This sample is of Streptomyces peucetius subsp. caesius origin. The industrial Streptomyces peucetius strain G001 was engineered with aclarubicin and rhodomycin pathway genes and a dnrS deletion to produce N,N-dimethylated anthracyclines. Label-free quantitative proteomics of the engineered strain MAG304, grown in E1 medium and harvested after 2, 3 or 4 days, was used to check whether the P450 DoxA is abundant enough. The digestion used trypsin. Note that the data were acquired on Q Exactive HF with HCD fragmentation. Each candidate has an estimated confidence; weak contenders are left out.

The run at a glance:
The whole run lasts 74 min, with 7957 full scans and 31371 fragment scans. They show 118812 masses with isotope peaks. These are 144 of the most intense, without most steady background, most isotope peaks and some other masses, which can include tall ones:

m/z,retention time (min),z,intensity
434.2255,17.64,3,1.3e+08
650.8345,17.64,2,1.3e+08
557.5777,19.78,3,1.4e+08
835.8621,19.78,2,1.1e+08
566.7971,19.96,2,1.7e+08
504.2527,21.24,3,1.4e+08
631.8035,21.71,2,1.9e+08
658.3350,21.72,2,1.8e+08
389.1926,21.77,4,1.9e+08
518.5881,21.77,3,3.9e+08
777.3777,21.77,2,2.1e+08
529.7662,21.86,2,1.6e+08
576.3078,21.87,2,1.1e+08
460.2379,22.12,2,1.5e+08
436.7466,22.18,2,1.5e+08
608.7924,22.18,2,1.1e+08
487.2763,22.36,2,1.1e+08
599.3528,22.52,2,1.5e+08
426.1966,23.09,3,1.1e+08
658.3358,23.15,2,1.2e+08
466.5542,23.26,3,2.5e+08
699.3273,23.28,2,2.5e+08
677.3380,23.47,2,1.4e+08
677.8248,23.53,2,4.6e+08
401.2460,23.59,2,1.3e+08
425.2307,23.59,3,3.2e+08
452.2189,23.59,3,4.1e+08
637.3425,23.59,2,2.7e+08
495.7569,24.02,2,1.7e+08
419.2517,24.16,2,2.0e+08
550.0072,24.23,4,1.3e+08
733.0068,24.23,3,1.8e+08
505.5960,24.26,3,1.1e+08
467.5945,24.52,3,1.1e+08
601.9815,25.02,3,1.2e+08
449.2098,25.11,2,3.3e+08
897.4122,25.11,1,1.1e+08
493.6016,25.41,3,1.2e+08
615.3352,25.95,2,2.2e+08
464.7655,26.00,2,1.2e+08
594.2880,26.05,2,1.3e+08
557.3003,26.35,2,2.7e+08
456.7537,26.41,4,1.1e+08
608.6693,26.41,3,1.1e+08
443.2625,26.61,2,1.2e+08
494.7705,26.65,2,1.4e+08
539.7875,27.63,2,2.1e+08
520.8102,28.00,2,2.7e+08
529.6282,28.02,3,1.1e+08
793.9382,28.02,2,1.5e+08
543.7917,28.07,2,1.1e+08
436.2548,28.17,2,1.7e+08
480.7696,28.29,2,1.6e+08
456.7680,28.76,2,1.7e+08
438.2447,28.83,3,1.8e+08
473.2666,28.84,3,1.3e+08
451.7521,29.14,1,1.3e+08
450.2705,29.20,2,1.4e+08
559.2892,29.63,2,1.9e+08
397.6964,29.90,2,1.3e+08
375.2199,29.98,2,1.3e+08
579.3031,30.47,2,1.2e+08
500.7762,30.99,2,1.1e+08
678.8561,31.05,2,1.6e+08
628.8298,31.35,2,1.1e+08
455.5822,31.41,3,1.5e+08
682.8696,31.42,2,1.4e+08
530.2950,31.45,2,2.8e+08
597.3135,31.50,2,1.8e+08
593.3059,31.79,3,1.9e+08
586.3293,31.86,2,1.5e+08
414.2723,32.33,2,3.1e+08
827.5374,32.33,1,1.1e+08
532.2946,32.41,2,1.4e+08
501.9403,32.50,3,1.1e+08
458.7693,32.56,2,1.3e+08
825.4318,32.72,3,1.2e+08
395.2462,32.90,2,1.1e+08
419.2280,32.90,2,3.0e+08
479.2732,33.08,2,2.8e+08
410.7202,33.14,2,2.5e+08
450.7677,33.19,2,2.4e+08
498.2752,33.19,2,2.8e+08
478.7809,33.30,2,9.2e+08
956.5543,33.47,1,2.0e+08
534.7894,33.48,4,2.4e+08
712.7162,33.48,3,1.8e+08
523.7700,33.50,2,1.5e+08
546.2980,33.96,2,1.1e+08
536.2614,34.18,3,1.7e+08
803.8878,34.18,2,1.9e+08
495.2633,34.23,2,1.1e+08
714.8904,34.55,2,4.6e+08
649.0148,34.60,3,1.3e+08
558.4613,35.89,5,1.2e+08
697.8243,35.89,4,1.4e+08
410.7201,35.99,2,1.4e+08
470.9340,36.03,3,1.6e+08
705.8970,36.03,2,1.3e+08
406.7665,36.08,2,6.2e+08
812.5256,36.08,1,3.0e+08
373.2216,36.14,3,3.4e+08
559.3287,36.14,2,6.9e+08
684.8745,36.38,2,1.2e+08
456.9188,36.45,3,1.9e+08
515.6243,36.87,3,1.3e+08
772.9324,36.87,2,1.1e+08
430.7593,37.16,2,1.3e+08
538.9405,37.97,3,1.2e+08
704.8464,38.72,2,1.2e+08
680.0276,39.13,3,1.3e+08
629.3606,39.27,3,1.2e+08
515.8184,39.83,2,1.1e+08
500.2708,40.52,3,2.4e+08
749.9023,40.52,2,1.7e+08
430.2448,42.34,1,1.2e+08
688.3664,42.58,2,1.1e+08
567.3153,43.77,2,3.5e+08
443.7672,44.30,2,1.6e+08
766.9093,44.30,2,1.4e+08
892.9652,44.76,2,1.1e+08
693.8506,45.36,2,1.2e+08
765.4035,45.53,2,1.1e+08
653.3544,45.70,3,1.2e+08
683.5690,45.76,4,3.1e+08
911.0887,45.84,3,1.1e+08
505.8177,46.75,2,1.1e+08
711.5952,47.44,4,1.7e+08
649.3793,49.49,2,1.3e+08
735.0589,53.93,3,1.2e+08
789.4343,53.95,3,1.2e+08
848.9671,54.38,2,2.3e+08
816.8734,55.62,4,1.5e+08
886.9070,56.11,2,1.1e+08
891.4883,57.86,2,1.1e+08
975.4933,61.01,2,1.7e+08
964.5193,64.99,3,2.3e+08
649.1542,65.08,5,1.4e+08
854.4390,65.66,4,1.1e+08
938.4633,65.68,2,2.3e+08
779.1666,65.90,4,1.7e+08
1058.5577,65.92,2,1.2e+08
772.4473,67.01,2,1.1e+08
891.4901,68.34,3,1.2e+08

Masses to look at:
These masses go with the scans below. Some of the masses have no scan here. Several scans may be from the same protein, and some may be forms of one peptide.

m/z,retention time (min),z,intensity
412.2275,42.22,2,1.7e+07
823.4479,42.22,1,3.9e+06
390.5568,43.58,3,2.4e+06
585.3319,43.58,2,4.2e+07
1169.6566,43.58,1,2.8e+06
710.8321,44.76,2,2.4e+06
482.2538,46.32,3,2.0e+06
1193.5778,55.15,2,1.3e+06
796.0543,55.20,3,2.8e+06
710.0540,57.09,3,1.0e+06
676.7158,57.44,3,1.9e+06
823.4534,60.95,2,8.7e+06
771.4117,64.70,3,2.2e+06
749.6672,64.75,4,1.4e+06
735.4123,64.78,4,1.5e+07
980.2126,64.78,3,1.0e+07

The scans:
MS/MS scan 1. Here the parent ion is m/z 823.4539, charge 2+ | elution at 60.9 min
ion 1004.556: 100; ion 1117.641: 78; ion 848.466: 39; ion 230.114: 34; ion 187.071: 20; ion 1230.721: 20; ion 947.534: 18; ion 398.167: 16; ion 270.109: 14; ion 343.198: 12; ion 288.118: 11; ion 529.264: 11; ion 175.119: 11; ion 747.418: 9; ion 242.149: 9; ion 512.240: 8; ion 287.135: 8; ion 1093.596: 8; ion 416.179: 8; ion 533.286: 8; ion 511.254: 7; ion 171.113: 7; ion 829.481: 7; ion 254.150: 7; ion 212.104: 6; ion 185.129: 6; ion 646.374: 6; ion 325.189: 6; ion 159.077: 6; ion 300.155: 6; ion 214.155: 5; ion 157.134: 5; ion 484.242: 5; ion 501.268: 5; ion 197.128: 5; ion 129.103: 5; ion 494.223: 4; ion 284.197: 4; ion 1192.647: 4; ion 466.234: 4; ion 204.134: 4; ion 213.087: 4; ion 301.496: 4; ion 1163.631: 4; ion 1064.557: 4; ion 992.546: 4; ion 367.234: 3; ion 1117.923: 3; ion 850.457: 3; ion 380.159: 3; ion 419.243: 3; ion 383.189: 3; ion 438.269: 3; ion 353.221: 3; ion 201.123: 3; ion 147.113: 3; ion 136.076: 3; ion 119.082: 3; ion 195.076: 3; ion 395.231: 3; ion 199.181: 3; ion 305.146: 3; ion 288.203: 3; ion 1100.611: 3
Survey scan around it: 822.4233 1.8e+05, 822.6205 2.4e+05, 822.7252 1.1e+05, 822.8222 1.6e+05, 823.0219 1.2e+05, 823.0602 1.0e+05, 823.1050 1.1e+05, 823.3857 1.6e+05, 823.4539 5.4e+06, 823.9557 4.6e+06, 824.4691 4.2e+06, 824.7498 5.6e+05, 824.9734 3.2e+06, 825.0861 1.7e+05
Suggested sequence: GETQILGVTTLNMLR
Certainty: confident, 99%
Interpreted peaks:
y9	1004.56
y10	1117.64
y7	848.47
internal TQ	230.11
b2	187.07
y11	1230.72
y8	947.53
b4-H2O	398.17
b3-H2O	270.11
internal TQI	343.20
b3	288.12
b5	529.26
y1	175.12
y6	747.42
internal QI	242.15
b5-NH3	512.24
b4	416.18
y4	533.29
b5-H2O	511.25
internal LG	171.11
internal TQ-H2O	212.10
y5	646.37
internal TQI-H2O	325.19
a2	159.08
internal QI-CO	214.16
a5	501.27
internal ILG	284.20
y3	419.24
internal VT	201.12
y2	288.20
y10-NH3	1100.61

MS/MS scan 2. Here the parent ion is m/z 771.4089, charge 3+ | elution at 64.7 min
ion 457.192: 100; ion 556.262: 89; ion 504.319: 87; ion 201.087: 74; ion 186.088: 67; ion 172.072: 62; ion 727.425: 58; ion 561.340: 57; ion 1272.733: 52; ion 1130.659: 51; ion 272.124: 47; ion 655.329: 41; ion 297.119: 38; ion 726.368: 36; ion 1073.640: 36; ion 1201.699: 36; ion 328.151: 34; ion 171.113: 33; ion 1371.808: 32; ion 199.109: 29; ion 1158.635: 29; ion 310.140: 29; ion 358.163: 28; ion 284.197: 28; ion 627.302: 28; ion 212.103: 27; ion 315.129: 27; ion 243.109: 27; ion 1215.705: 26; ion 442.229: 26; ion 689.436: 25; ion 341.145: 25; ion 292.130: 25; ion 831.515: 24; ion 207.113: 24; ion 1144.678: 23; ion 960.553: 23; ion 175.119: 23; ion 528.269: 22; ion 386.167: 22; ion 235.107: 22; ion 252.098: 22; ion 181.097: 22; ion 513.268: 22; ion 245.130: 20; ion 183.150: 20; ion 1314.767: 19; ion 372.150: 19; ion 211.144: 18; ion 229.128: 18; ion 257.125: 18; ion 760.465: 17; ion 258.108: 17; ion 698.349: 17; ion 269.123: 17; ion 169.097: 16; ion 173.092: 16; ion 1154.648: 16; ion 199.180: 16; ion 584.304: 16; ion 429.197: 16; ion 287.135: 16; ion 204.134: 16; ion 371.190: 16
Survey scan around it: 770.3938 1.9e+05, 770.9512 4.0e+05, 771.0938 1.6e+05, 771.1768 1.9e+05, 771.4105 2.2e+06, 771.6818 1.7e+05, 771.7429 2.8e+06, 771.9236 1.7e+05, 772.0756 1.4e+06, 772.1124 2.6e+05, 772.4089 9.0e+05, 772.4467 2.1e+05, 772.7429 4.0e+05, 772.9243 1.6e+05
Suggested sequence: GGAEAPTEEVVAAGLEAAKPFIK(cam)
Certainty: possible, 40%
Other contenders: GGAEAPTEEVVAAGLEAAK(cam)PFIK (unlikely, 30%)
Positional isomers that this scan does not fully resolve.
Interpreted peaks (best match):
internal PTEE	457.19
internal PTEEV	556.26
b3	186.09
y14-NH3^2	727.43
y4	561.34
y12	1272.73
y10	1130.66
internal AEA	272.12
internal PTEEVV	655.33
b4-H2O	297.12
y9	1073.64
y11	1201.70
internal PTE	328.15
y13	1371.81
internal PTE-H2O	310.14
internal EEV	358.16
b4	315.13
y5	689.44
y7	831.52
y8	960.55
b5	386.17
y6	760.47
internal GAE	258.11
a4	287.14
y1	204.13
internal AGLE	371.19

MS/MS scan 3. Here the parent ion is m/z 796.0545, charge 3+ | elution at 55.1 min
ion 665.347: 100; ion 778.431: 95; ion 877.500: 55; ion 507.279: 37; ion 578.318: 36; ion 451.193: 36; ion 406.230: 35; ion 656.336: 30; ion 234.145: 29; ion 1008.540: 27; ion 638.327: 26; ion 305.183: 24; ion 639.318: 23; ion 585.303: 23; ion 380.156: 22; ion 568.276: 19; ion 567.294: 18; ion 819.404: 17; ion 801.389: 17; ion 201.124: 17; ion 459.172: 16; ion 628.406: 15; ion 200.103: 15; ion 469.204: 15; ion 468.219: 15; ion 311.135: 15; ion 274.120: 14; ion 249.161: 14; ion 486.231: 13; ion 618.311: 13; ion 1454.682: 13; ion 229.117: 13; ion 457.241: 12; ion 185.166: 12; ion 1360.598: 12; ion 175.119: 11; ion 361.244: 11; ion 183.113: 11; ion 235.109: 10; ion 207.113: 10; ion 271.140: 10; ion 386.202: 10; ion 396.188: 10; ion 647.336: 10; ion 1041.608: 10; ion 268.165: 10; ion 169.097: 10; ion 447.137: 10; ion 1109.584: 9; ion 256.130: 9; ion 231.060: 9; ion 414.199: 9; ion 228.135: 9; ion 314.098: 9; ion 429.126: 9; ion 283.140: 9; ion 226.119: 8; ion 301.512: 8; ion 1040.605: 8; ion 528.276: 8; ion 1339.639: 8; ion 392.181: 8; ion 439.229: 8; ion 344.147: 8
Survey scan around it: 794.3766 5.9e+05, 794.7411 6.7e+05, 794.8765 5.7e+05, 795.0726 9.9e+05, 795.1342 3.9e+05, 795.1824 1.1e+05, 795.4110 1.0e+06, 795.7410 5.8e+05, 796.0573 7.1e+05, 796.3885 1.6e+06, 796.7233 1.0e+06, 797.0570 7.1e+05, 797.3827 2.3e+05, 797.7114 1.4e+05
Suggested sequence: QAAGSAVAYLDDDTMVLSATTASK
Certainty: confident, 99%
Interpreted peaks:
y7	665.35
y8	778.43
y9	877.50
y5	507.28
y6	578.32
y4	406.23
b8	656.34
y2	234.15
y10	1008.54
b8-H2O	638.33
y3	305.18
b8-NH3	639.32
b7	585.30
b7-NH3	568.28
b7-H2O	567.29
b9	819.40
b9-H2O	801.39
internal LS	201.12
internal LDDD	459.17
b2	200.10
b6-NH3	469.20
b6-H2O	468.22
b4-NH3	311.14
b6	486.23
y14	1454.68
internal LD	229.12
b14-H2O	1360.60
internal LS-H2O	183.11
internal AY	235.11
internal AY-CO	207.11
b3	271.14
y7-H2O	647.34
internal DDDT	447.14
y11	1109.58
internal DD	231.06
y13	1339.64
internal YLD	392.18
internal LDD	344.15

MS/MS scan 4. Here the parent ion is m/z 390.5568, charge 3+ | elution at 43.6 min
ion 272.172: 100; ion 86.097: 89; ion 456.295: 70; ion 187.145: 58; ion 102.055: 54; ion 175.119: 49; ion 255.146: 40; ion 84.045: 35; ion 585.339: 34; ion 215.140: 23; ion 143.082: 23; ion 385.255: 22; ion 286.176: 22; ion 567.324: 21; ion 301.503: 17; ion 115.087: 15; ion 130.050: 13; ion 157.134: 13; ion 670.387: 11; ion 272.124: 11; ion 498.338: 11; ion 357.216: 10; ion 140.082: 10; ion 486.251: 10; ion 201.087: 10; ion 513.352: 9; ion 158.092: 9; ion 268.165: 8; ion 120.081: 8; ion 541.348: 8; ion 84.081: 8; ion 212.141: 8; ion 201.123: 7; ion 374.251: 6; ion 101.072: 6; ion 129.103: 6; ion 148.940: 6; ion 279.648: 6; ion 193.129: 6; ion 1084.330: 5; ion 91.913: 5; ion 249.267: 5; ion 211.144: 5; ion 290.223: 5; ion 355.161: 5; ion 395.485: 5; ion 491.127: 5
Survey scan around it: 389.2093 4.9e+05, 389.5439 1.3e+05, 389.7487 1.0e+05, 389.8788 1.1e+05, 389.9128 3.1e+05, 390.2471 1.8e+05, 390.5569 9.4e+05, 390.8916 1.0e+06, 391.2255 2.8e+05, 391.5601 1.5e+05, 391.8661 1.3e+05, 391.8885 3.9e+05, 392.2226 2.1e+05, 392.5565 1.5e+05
Suggested sequence: TLAAEVEAIPR
Certainty: confident, 99%
Interpreted peaks:
y2	272.17
immonium L/I	86.10
y4	456.30
a2	187.15
immonium E	102.06
y1	175.12
y2-NH3	255.15
immonium E-H2O	84.05
y5	585.34
b2	215.14
internal AA	143.08
y3	385.26
b3	286.18
b6-H2O	567.32
internal AA-CO	115.09
internal AAE	272.12
b4	357.22
b5	486.25
internal AE	201.09
y1-NH3	158.09
b3-H2O	268.17
y3^2	193.13
internal IP	211.14

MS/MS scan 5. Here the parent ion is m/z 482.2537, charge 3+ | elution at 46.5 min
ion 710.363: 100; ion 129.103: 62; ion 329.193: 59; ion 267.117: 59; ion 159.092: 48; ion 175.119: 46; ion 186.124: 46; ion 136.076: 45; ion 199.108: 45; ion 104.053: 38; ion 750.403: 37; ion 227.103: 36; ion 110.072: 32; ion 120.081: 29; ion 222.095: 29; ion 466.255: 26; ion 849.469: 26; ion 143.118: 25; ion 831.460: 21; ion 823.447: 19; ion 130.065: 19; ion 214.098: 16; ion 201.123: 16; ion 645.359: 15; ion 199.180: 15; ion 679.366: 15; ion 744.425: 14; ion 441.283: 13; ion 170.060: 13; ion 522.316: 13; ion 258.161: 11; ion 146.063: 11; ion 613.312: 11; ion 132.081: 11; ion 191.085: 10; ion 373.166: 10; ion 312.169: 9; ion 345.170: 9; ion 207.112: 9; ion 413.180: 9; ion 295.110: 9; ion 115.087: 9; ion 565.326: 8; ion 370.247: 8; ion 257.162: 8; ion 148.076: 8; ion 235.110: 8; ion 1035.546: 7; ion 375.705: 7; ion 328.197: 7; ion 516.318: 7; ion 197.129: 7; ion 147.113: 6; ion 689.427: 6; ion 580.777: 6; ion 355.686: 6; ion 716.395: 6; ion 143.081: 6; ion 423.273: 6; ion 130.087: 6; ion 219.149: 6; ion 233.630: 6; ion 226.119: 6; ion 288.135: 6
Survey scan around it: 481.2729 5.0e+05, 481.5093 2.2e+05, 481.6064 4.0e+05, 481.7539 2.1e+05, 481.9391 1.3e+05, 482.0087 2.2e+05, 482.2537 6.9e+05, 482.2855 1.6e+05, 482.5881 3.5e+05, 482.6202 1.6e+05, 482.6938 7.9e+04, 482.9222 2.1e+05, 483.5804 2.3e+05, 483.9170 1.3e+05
Suggested sequence: MYAAGKIPGSFFR
Certainty: probable, 90%
Interpreted peaks:
y6	710.36
a2	267.12
y1	175.12
immonium Y	136.08
immonium M	104.05
immonium F	120.08
y7	823.45
y5	613.31
b2	295.11
internal AGKI	370.25
internal AGK	257.16
internal AAGK	328.20
y6^2	355.69

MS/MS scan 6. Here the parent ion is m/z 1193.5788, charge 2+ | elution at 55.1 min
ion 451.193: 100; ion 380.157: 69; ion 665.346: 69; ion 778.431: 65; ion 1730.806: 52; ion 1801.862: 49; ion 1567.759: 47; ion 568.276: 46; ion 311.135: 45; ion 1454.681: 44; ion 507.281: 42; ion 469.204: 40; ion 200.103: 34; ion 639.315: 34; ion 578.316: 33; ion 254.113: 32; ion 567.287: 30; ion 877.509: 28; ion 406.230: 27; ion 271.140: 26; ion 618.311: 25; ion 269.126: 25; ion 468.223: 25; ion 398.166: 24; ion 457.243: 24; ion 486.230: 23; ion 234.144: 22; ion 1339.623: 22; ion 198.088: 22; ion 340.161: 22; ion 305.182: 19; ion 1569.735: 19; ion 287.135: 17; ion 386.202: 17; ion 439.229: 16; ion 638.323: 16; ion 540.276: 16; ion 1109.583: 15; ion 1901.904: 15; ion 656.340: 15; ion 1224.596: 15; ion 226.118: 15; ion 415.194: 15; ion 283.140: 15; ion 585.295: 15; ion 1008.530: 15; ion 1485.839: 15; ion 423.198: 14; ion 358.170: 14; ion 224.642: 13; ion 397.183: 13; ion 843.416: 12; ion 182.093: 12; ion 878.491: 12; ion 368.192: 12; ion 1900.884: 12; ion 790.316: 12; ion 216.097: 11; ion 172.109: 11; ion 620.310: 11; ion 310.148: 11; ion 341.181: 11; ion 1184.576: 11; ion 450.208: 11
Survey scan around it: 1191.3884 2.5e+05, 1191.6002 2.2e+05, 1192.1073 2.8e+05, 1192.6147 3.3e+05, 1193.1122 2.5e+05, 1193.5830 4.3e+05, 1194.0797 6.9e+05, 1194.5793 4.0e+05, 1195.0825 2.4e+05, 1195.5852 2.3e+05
Same neutral mass as scan 3, in a different charge state and at about the same time. Shared peaks include scan 3's y6, y7, y8, y9, y10, y11, y13 and y14.
Suggested sequence: QAAGSAVAYLDDDTMVLSATTASK
Certainty: confident, 99%
Interpreted peaks:
y7	665.35
y8	778.43
y16	1730.81
y17	1801.86
y15	1567.76
b7-NH3	568.28
b4-NH3	311.14
y14	1454.68
y5	507.28
b6-NH3	469.20
b2	200.10
b8-NH3	639.32
y6	578.32
b3-NH3	254.11
b7-H2O	567.29
y9	877.51
y4	406.23
b3	271.14
b6-H2O	468.22
b5-NH3	398.17
b6	486.23
y2	234.14
y13	1339.62
internal AGS-H2O	198.09
y3	305.18
internal AAGS	287.14
b8-H2O	638.32
y11	1109.58
b8	656.34
y12	1224.60
b5	415.19
b7	585.30
y10	1008.53
b5-H2O	397.18
b2-H2O	182.09
y18	1900.88
internal AGS	216.10
a2	172.11
b4-H2O	310.15
parent-H2O^2	1184.58

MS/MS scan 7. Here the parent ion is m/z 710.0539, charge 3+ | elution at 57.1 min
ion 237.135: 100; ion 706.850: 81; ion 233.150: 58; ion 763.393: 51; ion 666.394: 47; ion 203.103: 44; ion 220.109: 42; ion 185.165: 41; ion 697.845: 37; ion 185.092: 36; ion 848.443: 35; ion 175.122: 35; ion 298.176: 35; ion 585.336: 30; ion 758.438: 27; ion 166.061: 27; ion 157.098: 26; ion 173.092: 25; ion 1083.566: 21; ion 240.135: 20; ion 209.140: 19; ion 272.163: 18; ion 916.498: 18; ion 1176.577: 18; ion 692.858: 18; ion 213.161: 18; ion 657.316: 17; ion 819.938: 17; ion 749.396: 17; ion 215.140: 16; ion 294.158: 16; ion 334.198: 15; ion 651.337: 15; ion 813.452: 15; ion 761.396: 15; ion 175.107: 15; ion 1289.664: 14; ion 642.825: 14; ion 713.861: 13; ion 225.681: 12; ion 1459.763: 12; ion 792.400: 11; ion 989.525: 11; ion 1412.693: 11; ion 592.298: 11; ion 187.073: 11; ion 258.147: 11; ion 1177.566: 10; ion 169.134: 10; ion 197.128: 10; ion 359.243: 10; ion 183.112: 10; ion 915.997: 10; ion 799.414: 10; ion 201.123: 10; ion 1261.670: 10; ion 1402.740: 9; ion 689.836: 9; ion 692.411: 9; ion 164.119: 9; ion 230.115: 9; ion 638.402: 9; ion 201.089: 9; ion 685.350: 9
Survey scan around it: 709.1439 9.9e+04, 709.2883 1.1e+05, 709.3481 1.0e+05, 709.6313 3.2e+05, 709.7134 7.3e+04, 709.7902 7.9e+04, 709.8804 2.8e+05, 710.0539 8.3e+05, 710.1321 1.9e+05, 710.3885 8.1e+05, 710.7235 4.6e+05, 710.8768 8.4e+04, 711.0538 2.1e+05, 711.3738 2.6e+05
Suggested sequence: VHGSALFERGETQILGVTTL
Certainty: confident, 99%
Interpreted peaks:
b2	237.14
b13^2	706.85
y2	233.15
b14^2	763.39
b13-H2O^2	697.85
b16^2	848.44
internal GVT-H2O	240.14
a2	209.14
internal SAL	272.16
b15^2	819.94
y2-H2O	215.14
b3	294.16
y3	334.20
b12^2	642.83
b13	1412.69
b11^2	592.30
internal GVT	258.15

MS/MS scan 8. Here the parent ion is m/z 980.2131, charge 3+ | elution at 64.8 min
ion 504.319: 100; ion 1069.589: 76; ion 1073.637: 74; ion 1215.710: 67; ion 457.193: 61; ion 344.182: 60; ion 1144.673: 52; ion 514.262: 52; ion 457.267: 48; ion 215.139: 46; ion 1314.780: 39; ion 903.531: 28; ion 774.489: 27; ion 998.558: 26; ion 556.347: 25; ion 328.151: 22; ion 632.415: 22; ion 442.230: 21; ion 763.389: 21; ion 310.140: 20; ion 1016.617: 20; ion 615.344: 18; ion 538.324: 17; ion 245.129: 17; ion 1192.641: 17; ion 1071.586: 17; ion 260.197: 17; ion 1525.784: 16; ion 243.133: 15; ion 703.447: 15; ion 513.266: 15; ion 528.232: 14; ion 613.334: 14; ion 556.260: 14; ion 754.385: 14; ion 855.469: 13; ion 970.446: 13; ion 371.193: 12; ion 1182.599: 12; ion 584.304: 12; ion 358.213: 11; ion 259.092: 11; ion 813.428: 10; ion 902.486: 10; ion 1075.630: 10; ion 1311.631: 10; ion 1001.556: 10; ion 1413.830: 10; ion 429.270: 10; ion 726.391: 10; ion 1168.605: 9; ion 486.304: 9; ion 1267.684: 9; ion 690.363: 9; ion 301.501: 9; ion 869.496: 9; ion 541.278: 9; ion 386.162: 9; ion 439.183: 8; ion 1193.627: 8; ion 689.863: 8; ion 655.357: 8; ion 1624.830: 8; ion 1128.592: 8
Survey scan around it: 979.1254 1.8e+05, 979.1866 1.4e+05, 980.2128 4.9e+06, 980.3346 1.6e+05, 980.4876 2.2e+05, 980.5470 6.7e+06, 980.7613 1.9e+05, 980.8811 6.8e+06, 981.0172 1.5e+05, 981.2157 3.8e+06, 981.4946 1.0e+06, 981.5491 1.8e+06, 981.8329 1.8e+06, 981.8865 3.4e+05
Suggested sequence: TIELVKGGAEAPTEEVVAAGLEAAKPFIK
Certainty: confident, 99%
Interpreted peaks:
y4	504.32
b11	1069.59
y10	1073.64
y12	1215.71
internal PTEE	457.19
b3	344.18
y11	1144.67
b4	457.27
b2	215.14
y13	1314.78
y8	903.53
y7	774.49
b10	998.56
internal PTE	328.15
y5	632.42
b15^2	763.39
internal PTE-H2O	310.14
y9	1016.62
b5-H2O	538.32
internal PF	245.13
y2	260.20
b15	1525.78
internal IE	243.13
y6	703.45
internal PTEEV	556.26
b15-H2O^2	754.39
internal AGLE	371.19
internal PFI	358.21
internal EE	259.09
a4	429.27
b13	1267.68
b14-NH3^2	690.36
b14-H2O^2	689.86
b16	1624.83

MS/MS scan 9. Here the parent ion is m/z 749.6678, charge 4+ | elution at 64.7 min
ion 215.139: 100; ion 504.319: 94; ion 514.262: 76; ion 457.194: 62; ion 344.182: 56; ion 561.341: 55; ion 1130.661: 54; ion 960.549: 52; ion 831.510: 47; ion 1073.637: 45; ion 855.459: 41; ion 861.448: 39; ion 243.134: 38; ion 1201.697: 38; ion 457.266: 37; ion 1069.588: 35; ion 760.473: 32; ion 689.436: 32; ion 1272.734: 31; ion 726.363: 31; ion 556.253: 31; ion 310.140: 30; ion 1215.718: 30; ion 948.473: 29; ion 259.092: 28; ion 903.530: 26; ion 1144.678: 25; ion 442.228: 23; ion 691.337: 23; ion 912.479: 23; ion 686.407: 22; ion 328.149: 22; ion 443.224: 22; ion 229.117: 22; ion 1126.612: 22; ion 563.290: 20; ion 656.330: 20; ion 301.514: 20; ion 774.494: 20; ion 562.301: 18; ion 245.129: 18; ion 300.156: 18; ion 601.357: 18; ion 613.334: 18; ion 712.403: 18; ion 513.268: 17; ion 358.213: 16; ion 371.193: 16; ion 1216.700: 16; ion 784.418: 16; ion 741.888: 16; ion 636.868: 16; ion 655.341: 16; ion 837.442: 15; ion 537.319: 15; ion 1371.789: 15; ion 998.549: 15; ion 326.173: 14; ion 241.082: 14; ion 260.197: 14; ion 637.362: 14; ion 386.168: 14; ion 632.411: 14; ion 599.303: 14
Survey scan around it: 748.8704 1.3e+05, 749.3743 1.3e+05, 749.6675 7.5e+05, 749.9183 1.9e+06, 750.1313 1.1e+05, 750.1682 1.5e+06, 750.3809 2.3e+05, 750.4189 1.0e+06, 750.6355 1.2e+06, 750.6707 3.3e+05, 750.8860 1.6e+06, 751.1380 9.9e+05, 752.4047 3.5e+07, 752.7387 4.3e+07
Compared with scan 8, this peptide measures about 57.02 Da heavier. Shared peaks include that scan's b2, b3, b4, b10, b11, y2 and y4. Moved by the same mass: that scan's y5 to 689.44, y6 to 760.47, y7 to 831.51, y8 to 960.55, y9 to 1073.64.
Suggested sequence: TIELVKGGAEAPTEEVVAAGLEAAK(cam)PFIK
Certainty: likely, 70%
Interpreted peaks:
b2	215.14
y4	504.32
internal PTEE	457.19
b3	344.18
y10	1130.66
y8	960.55
y7	831.51
y9	1073.64
internal IE	243.13
y11	1201.70
b4	457.27
b11	1069.59
y6	760.47
y5	689.44
y12	1272.73
internal PTE-H2O	310.14
internal EE	259.09
y13^2	686.41
internal PTE	328.15
internal EV	229.12
internal PF	245.13
internal GLE	300.16
y11^2	601.36
internal PFI	358.21
internal AGLE	371.19
y12^2	636.87
y9^2	537.32
y13	1371.79
b10	998.55
b3-H2O	326.17
internal EE-H2O	241.08
y2	260.20

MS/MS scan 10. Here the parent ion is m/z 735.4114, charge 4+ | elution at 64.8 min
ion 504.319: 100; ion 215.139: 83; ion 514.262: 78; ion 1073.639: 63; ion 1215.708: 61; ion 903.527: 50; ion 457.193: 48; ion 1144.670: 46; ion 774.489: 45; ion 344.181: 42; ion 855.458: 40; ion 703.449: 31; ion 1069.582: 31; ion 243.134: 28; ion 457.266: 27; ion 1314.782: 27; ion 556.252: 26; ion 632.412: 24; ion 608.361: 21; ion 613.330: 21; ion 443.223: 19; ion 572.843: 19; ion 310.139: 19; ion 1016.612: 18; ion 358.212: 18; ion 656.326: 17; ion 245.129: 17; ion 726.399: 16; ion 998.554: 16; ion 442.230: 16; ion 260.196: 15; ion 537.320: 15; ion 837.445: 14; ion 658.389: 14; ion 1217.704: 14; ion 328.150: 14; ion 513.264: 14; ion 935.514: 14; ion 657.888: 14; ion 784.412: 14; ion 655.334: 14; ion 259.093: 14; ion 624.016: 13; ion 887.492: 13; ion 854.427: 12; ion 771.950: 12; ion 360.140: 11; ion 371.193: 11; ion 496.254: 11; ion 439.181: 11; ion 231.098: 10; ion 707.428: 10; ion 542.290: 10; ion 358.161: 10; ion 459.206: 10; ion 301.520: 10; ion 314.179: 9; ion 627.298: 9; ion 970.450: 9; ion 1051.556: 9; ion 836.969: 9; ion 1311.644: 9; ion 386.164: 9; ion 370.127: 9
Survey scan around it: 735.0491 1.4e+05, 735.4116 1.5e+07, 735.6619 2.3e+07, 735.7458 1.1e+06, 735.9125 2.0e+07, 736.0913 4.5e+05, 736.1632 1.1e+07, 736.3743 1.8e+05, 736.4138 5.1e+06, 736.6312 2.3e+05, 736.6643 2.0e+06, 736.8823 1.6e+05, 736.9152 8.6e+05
Same neutral mass as scan 8, in a different charge state and at about the same time. Recurring here: that scan's y6, y7, y8, y9, y10, y11, y12 and y13.
Suggested sequence: TIELVKGGAEAPTEEVVAAGLEAAKPFIK
Certainty: confident, 99%
Interpreted peaks:
y4	504.32
b2	215.14
y10	1073.64
y12	1215.71
y8	903.53
internal PTEE	457.19
y11	1144.67
y7	774.49
b3	344.18
y6	703.45
b11	1069.58
internal IE	243.13
b4	457.27
y13	1314.78
y5	632.41
y12^2	608.36
y11^2	572.84
internal PTE-H2O	310.14
y9	1016.61
internal PFI	358.21
internal PF	245.13
b10	998.55
y2	260.20
y10^2	537.32
y13^2 13C	658.39
internal PTE	328.15
y18^2	935.51
y13^2	657.89
internal PTEEVV	655.33
internal EE	259.09
y18^3	624.02
y15^2	771.95
internal TEE	360.14
internal AGLE	371.19
internal TE	231.10
y14^2	707.43
internal EEV	358.16
internal TEEV	459.21
internal KGGA	314.18

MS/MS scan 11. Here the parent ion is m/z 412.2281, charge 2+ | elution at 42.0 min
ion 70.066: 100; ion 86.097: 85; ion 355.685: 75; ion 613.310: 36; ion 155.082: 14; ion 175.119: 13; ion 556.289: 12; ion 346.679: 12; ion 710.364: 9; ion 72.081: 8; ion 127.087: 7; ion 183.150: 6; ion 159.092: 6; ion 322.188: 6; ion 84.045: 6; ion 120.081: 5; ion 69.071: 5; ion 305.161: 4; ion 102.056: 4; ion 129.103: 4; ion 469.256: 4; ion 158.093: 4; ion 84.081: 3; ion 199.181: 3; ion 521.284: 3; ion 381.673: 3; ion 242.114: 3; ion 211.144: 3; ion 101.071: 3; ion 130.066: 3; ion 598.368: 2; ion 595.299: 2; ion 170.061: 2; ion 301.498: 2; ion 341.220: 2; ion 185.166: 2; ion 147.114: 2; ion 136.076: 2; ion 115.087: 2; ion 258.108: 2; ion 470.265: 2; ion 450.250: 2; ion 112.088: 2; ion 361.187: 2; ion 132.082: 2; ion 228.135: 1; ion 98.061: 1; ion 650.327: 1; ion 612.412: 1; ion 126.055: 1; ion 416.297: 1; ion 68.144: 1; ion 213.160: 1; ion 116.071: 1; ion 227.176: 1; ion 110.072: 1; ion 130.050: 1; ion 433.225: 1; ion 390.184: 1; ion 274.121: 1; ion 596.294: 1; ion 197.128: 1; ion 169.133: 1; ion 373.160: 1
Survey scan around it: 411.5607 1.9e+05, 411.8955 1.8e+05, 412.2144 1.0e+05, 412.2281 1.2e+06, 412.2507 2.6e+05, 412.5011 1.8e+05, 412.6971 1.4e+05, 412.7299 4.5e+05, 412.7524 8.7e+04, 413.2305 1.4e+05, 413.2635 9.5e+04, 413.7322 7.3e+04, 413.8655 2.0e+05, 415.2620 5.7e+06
Compared with scan 5, this peptide measures about 621.30 Da lighter. Recurring here: scan 5's y1, y5, y6 and y6^2.
Suggested sequence: IPGSFFR
Certainty: confident, 99%
Interpreted peaks:
immonium P	70.07
immonium L/I	86.10
y6^2	355.69
y5	613.31
internal PG	155.08
y1	175.12
y4	556.29
y6-H2O^2	346.68
y6	710.36
internal PG-CO	127.09
a2	183.15
y2	322.19
immonium F	120.08
y2-NH3	305.16
y3	469.26
y1-NH3	158.09
internal PGS	242.11
b2	211.14
y5-H2O	595.30
immonium R-NH3	112.09

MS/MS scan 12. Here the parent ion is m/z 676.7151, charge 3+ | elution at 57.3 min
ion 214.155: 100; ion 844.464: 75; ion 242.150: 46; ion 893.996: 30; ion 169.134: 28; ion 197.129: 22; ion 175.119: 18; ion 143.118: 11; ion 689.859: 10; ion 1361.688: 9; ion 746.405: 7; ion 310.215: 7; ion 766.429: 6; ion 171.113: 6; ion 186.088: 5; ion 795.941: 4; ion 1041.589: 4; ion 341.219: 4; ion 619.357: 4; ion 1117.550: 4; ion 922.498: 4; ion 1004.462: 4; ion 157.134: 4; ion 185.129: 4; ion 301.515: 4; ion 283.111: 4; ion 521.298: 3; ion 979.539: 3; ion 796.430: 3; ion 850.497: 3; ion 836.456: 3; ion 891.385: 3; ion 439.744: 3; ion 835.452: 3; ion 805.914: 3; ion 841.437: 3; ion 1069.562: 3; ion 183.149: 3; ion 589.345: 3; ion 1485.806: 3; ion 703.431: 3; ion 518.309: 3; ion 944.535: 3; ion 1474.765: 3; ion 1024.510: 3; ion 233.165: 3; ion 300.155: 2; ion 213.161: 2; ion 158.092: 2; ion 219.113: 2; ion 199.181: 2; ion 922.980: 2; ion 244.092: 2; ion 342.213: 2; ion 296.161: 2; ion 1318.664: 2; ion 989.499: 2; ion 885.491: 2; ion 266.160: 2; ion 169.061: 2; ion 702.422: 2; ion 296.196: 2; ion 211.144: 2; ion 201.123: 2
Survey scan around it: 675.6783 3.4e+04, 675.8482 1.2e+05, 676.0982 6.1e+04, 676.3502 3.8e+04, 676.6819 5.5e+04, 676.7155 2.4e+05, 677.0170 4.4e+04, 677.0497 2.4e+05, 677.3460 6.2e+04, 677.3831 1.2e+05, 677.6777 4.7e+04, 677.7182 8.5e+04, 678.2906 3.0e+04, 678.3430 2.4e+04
Suggested sequence: (cam)-AIVPVLPTREEFPYAIR
Certainty: likely, 65%
Interpreted peaks:
a2	214.16
y14^2	844.46
b2	242.15
y15^2	894.00
internal VP-CO	169.13
internal VP	197.13
y1	175.12
y11^2	689.86
y11-NH3	1361.69
y12^2	746.41
internal IVP	310.22
y6	766.43
y13^2	795.94
b3	341.22
y5	619.36
internal AI-CO	157.13
internal AI	185.13
b14^2	835.45
internal LP-CO	183.15
y12-NH3	1474.77
y8	1024.51
internal IV	213.16
y1-NH3	158.09
y3-NH3	342.21
y15-NH3^2	885.49
internal VPV	296.20
internal LP	211.14

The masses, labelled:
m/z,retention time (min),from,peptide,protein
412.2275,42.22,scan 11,IPGSFFR,pnp
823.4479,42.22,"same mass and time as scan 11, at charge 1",IPGSFFR,pnp
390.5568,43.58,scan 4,TLAAEVEAIPR,pnp
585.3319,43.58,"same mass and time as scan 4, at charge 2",TLAAEVEAIPR,pnp
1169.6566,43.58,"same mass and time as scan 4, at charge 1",TLAAEVEAIPR,pnp
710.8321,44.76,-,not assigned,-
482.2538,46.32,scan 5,MYAAGKIPGSFFR,pnp
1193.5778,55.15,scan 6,QAAGSAVAYLDDDTMVLSATTASK,pnp
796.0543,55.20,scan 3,QAAGSAVAYLDDDTMVLSATTASK,pnp
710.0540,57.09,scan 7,VHGSALFERGETQILGVTTL,pnp
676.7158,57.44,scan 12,(cam)-AIVPVLPTREEFPYAIR (uncertain),"pnp, if the peptide is right"
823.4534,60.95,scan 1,GETQILGVTTLNMLR,pnp
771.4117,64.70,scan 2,GGAEAPTEEVVAAGLEAAKPFIK(cam) (only a guess),"pnp, if the peptide is right"
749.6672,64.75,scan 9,TIELVKGGAEAPTEEVVAAGLEAAK(cam)PFIK (uncertain),"pnp, if the peptide is right"
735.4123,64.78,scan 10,TIELVKGGAEAPTEEVVAAGLEAAKPFIK,pnp
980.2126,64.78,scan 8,TIELVKGGAEAPTEEVVAAGLEAAKPFIK,pnp

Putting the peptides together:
- Scans 1, 3, 4, 5, 6, 7, 8, 10 and 11: 7 peptides of Polyribonucleotide nucleotidyltransferase (pnp, A0ABY6IDH1). These scans cover residues 32-55, 74-86, 209-237 and 350-384 of its 738 residues. Scans 2, 9 and 12 may belong here too.